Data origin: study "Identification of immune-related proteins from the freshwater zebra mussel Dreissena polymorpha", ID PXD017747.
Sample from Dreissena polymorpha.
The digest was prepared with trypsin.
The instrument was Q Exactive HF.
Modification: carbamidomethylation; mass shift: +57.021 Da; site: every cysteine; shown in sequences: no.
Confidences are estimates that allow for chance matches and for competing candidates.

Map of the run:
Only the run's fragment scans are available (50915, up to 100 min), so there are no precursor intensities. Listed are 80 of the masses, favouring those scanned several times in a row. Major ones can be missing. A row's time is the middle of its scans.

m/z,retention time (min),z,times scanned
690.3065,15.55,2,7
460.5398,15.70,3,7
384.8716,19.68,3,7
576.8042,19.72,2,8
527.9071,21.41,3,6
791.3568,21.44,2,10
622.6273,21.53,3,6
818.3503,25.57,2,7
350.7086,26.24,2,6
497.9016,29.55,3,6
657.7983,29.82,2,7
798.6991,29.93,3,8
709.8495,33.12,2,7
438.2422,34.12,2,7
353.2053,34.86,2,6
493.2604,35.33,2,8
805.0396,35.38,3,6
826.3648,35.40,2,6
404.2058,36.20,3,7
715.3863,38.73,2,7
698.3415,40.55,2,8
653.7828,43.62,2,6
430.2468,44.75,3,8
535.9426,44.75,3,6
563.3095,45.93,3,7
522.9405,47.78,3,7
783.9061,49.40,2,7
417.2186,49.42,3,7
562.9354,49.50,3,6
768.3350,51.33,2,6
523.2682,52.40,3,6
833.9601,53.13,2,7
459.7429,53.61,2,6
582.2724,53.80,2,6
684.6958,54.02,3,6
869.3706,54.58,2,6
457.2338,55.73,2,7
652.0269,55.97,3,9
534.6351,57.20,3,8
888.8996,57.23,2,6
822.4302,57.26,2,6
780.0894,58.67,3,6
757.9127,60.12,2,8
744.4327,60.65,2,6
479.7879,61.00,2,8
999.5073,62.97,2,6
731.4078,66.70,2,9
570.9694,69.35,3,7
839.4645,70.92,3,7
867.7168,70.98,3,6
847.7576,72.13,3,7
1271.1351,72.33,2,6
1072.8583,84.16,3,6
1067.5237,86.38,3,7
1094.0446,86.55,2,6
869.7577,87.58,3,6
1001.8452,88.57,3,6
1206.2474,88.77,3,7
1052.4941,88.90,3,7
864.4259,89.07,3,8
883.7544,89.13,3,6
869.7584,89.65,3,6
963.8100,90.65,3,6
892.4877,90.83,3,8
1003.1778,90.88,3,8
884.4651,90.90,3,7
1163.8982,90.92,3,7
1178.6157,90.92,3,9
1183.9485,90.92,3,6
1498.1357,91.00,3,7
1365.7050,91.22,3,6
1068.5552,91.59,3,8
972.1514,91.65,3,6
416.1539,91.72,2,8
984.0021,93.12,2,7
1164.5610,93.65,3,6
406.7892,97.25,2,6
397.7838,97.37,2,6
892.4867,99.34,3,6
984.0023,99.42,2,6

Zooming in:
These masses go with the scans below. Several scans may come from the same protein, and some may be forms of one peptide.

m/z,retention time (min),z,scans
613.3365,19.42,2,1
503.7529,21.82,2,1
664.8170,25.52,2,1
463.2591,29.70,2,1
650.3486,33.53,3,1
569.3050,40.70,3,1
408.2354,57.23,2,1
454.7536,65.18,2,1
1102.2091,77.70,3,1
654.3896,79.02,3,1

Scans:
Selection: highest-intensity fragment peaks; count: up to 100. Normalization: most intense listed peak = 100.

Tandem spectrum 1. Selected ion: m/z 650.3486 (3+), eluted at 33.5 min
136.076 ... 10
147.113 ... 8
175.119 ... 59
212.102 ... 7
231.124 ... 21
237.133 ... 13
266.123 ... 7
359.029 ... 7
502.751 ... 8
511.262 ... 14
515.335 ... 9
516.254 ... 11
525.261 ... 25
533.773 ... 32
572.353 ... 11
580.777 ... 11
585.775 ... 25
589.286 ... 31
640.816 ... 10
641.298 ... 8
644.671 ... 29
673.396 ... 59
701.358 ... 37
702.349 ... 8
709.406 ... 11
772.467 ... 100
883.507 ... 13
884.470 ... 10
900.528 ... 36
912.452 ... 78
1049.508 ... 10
Proposed peptide: SREQLSPNHQVTGNILR, probability 0.99
Annotated peaks: y1 175.119, internal-PN 212.102, internal-HQ 266.123, y4 515.335, b9-H2O 2+ 516.254, b9 2+ 525.261, y5 572.353, b10-NH3 2+ 580.777, b10 2+ 589.286, precursor-NH3 3+ 644.671, y6 673.396, b6 701.358, y7 772.467, y8-NH3 883.507, y8 900.528, b8 912.452, b9 1049.508

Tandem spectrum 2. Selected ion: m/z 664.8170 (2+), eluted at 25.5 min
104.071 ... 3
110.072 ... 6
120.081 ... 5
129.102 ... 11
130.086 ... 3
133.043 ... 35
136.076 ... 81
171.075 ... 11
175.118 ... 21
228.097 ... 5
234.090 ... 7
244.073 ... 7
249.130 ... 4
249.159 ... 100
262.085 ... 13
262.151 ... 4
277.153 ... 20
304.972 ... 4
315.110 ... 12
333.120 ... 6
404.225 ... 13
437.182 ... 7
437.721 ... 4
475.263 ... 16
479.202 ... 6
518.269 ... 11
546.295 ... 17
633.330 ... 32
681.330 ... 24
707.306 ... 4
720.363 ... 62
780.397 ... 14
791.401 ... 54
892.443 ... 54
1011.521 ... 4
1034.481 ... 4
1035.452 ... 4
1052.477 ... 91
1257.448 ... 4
Proposed peptide: YICTASSAAGTAR, probability 0.99
Annotated peaks: imm C(cam) 133.043, imm Y 136.076, y1 175.118, internal-CT-CO 234.090, internal-CT-H2O 244.073, a2 249.159, internal-CT 262.085, b2 277.153, internal-CTA-H2O 315.110, internal-CTA 333.120, y4 404.225, b3 437.182, y10-H2O 2+ 437.721, y5 475.263, y6 546.295, y7 633.330, y8 720.363, y9 791.401, y10 892.443, y11-H2O 1034.481, y11-NH3 1035.452, y11 1052.477

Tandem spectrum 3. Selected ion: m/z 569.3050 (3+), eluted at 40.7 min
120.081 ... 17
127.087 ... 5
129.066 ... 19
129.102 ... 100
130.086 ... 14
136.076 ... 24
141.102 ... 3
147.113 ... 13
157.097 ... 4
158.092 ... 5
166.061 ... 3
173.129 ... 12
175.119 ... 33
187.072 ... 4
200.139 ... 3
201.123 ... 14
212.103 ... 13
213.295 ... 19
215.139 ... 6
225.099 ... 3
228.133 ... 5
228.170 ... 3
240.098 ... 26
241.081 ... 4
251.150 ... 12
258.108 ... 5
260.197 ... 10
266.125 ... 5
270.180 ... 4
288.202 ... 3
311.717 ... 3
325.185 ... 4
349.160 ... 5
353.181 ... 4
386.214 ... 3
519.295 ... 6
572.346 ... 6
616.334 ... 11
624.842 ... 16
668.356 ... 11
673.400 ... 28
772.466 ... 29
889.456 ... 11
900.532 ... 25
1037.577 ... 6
Compared with scan 1, this peptide measures about 243.13 Da lighter. Shared peaks include that scan's y1, y5, y6, y7 and y8.
Proposed peptide: EQLSPNHQVTGNILR, probability 0.99
Annotated peaks: y1-NH3 158.092, y1 175.119, b2-H2O 240.098, b2-NH3 241.081, b2 258.108, y2 288.202, internal-PNH 349.160, b3-H2O 353.181, y9 2+ 519.295, y5 572.346, y11-NH3 2+ 616.334, y11 2+ 624.842, y12 2+ 668.356, y6 673.400, y7 772.466, y8 900.532, y9 1037.577

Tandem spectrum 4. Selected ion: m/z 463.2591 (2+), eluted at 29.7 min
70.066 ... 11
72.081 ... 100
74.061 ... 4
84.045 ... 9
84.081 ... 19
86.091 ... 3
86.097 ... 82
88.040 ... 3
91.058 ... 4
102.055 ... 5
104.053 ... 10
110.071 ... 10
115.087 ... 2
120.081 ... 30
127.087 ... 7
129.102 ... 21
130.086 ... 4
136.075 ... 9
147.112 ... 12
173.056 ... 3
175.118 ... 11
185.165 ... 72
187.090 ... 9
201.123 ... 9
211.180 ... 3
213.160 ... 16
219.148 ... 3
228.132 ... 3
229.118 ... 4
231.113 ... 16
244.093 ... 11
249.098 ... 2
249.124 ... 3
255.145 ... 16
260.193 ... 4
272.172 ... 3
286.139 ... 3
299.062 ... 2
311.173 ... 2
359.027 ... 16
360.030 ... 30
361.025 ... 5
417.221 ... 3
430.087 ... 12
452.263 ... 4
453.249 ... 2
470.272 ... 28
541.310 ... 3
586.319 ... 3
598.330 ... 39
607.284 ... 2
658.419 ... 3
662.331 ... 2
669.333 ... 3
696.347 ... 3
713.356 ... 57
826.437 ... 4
Proposed peptide: VLDGAPTPR, probability 0.99
Annotated peaks: imm P 70.066, imm V 72.081, imm T 74.061, imm L/I 86.097, imm D 88.040, internal-DG 173.056, y1 175.118, a2 185.165, internal-LD-CO 201.123, b2 213.160, internal-LD 229.118, internal-DGA 244.093, y2-NH3 255.145, y2 272.172, internal-LDG 286.139, y4-H2O 452.263, y4-NH3 453.249, y4 470.272, y5 541.310, y6 598.330, y7 713.356, y8 826.437

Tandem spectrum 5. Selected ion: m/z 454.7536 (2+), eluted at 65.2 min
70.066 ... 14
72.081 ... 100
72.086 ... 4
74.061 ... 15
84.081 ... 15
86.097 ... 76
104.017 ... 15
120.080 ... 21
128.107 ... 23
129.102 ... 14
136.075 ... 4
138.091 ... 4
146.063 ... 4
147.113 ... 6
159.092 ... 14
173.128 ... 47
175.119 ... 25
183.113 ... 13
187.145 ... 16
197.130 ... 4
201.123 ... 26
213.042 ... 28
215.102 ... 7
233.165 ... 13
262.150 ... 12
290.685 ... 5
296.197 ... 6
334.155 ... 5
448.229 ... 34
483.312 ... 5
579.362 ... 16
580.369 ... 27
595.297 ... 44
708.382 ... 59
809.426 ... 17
Proposed peptide: VTLFWSR, probability 0.99
Annotated peaks: imm V 72.081, imm T 74.061, imm L/I 86.097, imm F 120.080, imm W 159.092, a2 173.128, y1 175.119, b2-H2O 183.113, b2 201.123, y2 262.150, b3-H2O 296.197, internal-FW 334.155, y3 448.229, y4 595.297, y5 708.382, y6 809.426

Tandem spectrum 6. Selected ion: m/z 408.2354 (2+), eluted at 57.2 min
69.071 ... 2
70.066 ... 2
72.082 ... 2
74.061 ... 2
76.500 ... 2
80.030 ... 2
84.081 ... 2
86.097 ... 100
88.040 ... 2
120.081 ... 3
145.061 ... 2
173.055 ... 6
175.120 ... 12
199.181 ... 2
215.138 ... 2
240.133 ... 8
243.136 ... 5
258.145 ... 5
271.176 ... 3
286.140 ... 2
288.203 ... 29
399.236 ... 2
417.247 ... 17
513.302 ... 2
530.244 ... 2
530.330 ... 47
Proposed peptide: DGILEIR, probability 0.95
Annotated peaks: imm L/I 86.097, a1 88.040, a2 145.061, b2 173.055, y1 175.120, internal-LE-CO 215.138, internal-LE 243.136, a3 258.145, y2-NH3 271.176, b3 286.140, y2 288.203, y3-H2O 399.236, y3 417.247, y4-NH3 513.302, y4 530.330

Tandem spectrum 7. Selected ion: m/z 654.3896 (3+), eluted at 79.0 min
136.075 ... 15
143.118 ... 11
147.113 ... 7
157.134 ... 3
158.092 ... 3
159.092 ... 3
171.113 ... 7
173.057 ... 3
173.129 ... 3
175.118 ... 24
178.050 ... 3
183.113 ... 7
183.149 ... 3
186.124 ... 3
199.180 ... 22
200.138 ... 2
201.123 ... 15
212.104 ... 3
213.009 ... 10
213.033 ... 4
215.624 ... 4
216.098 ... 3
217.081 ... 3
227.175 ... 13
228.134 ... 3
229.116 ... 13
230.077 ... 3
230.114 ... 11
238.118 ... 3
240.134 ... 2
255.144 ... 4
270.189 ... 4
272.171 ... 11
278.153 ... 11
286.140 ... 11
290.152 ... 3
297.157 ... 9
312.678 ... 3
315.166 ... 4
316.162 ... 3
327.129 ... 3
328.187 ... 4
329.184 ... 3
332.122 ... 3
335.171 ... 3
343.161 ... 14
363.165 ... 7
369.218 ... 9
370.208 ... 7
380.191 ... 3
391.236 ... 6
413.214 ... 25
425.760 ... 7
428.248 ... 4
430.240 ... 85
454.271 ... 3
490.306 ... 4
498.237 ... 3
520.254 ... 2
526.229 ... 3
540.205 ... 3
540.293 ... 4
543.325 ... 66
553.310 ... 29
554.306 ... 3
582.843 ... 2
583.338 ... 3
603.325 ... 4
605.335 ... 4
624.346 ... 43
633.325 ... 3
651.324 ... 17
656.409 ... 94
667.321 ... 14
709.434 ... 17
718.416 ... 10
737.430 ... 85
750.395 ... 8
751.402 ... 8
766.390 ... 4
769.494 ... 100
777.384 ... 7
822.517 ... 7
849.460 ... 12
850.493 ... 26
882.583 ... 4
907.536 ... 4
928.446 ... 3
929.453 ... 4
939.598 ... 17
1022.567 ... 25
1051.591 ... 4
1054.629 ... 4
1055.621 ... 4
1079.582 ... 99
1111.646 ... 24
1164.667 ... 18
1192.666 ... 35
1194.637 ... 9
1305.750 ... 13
Proposed peptide: RLPADAILGDGILIIPSAR, probability 0.99
Annotated peaks: internal-LG-CO 143.118, y1-NH3 158.092, internal-LG 171.113, internal-GD 173.057, y1 175.118, internal-IL-CO 199.180, y4 2+ 215.624, internal-IL 227.175, internal-GDG 230.077, b2 270.189, internal-LGD 286.140, b6 2+ 312.678, y3-NH3 316.162, internal-LGDG 343.161, b7 2+ 369.218, y4-NH3 413.214, b8 2+ 425.760, y4 430.240, b9 2+ 454.271, b11 2+ 540.293, y5 543.325, b5 553.310, b6 624.346, y6 656.409, a7 709.434, b7 737.430, y7 769.494, y8 882.583, b9 907.536, y9 939.598, b10 1022.567, a11 1051.591, y10 1054.629, b11 1079.582, y11 1111.646, a12 1164.667, b12 1192.666, b13 1305.750

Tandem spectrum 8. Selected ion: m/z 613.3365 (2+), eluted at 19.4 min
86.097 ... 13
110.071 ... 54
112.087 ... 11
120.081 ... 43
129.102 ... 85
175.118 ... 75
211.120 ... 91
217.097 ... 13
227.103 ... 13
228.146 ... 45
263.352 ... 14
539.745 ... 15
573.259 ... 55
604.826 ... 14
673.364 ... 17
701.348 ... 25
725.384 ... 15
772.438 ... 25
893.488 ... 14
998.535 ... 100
Proposed peptide: ARPEVTAPASAR, probability 0.99
Annotated peaks: imm R-NH3 112.087, y1 175.118, b2-NH3 211.120, internal-PE 227.103, b2 228.146, precursor-NH3 2+ 604.826, y7 673.364, b7 725.384, y8 772.438, b9 893.488, y10 998.535

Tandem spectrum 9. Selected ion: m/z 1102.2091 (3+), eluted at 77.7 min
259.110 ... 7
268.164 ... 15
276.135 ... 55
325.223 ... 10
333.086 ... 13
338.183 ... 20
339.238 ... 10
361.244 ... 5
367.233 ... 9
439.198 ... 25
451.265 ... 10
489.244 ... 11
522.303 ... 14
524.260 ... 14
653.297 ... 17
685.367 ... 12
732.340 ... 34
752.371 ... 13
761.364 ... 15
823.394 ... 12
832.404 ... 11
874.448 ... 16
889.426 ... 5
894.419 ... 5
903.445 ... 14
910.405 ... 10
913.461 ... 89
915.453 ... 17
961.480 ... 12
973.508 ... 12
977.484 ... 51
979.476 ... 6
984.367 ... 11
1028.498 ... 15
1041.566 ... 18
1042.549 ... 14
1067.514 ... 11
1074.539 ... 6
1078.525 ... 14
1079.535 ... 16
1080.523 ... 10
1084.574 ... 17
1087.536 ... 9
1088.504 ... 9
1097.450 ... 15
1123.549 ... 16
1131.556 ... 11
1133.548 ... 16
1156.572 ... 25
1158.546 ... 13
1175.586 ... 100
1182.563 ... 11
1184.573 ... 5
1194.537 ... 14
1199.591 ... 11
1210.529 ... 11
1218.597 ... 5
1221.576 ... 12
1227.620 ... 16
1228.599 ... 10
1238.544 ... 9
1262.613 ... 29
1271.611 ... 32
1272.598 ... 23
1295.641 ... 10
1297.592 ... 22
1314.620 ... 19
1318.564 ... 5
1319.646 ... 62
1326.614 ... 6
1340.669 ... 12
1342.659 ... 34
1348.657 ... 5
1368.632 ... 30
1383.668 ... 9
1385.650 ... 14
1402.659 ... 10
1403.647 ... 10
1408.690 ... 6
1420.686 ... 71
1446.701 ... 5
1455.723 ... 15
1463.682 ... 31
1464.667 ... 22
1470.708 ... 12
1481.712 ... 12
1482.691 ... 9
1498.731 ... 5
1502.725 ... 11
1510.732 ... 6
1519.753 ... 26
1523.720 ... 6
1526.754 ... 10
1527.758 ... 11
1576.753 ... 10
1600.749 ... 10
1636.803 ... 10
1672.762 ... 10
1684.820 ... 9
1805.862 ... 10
Proposed peptide: FQYVDEGAPVKFECIVTGSPTPQVEWYR as its M+2 isotope, probability 0.90
Annotated peaks: b2-NH3 259.110, internal-APV 268.164, b2 276.135, internal-PVK 325.223, y2 338.183, b3 439.198, y7 2+ 489.244, y3 524.260, b5 653.297, y5 752.371, internal-PVKFEC 761.364, b8 910.405, y7 977.484, y8 1078.525, y8 isotope 1079.535, b10-H2O 1088.504, y9-NH3 1158.546, y9 1175.586, y10 1262.613, y11 1319.646, y12-H2O 1402.659, y12-NH3 1403.647, y12 1420.686, y13-NH3 1502.725, b13 1510.732, y13 1519.753

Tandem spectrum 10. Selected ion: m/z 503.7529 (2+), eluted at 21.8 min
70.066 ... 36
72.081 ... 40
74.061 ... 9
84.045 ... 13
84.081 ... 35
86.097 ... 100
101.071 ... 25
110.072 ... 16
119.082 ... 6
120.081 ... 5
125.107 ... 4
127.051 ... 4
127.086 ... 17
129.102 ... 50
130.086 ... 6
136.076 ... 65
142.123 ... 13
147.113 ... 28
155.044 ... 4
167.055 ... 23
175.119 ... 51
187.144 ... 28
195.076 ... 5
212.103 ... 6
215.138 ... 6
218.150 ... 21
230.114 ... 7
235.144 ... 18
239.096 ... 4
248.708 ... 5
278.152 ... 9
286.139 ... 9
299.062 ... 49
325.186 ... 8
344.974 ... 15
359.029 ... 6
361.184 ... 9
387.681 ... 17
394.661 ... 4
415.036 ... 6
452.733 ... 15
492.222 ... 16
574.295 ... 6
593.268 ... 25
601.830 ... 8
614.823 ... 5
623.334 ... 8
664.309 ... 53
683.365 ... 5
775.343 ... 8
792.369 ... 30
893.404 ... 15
Proposed peptide: ITQATMADR, probability 0.99
Annotated peaks: imm T 74.061, imm Q-NH3 84.045, imm L/I 86.097, imm Q 101.071, y1 175.119, a2 187.144, b2 215.138, b3-H2O 325.186, y3 361.184, y7-H2O 2+ 387.681, y4 492.222, y5 593.268, y6 664.309, y7-NH3 775.343, y7 792.369, y8 893.404

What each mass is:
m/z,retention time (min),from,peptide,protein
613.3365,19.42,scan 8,ARPEVTAPASAR,Basement membrane-specific heparan sulfate proteoglycan core protein (A0A9D4H579)
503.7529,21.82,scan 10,ITQATMADR,Basement membrane-specific heparan sulfate proteoglycan core protein (A0A9D4H579)
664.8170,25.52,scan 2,YICTASSAAGTAR,Basement membrane-specific heparan sulfate proteoglycan core protein (A0A9D4H579)
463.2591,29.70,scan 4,VLDGAPTPR,Basement membrane-specific heparan sulfate proteoglycan core protein (A0A9D4H579)
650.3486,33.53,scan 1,SREQLSPNHQVTGNILR,Basement membrane-specific heparan sulfate proteoglycan core protein (A0A9D4H579)
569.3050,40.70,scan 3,EQLSPNHQVTGNILR,Basement membrane-specific heparan sulfate proteoglycan core protein (A0A9D4H579)
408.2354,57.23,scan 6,DGILEIR,Basement membrane-specific heparan sulfate proteoglycan core protein (A0A9D4H579)
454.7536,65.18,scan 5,VTLFWSR,Basement membrane-specific heparan sulfate proteoglycan core protein (A0A9D4H579)
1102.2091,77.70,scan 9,FQYVDEGAPVKFECIVTGSPTPQVEWYR as its M+2 isotope,Basement membrane-specific heparan sulfate proteoglycan core protein (A0A9D4H579)
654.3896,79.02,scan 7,RLPADAILGDGILIIPSAR,Basement membrane-specific heparan sulfate proteoglycan core protein (A0A9D4H579)

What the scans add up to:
- Scans 1, 2, 3, 4, 5, 6, 7, 8, 9 and 10: 10 peptides of Basement membrane-specific heparan sulfate proteoglycan core protein (DPMN_129146, A0A9D4H579). These scans cover residues 72-99, 186-192, 286-311, 363-371, 667-673, 770-782, 835-853 and 881-892 of its 1672 residues.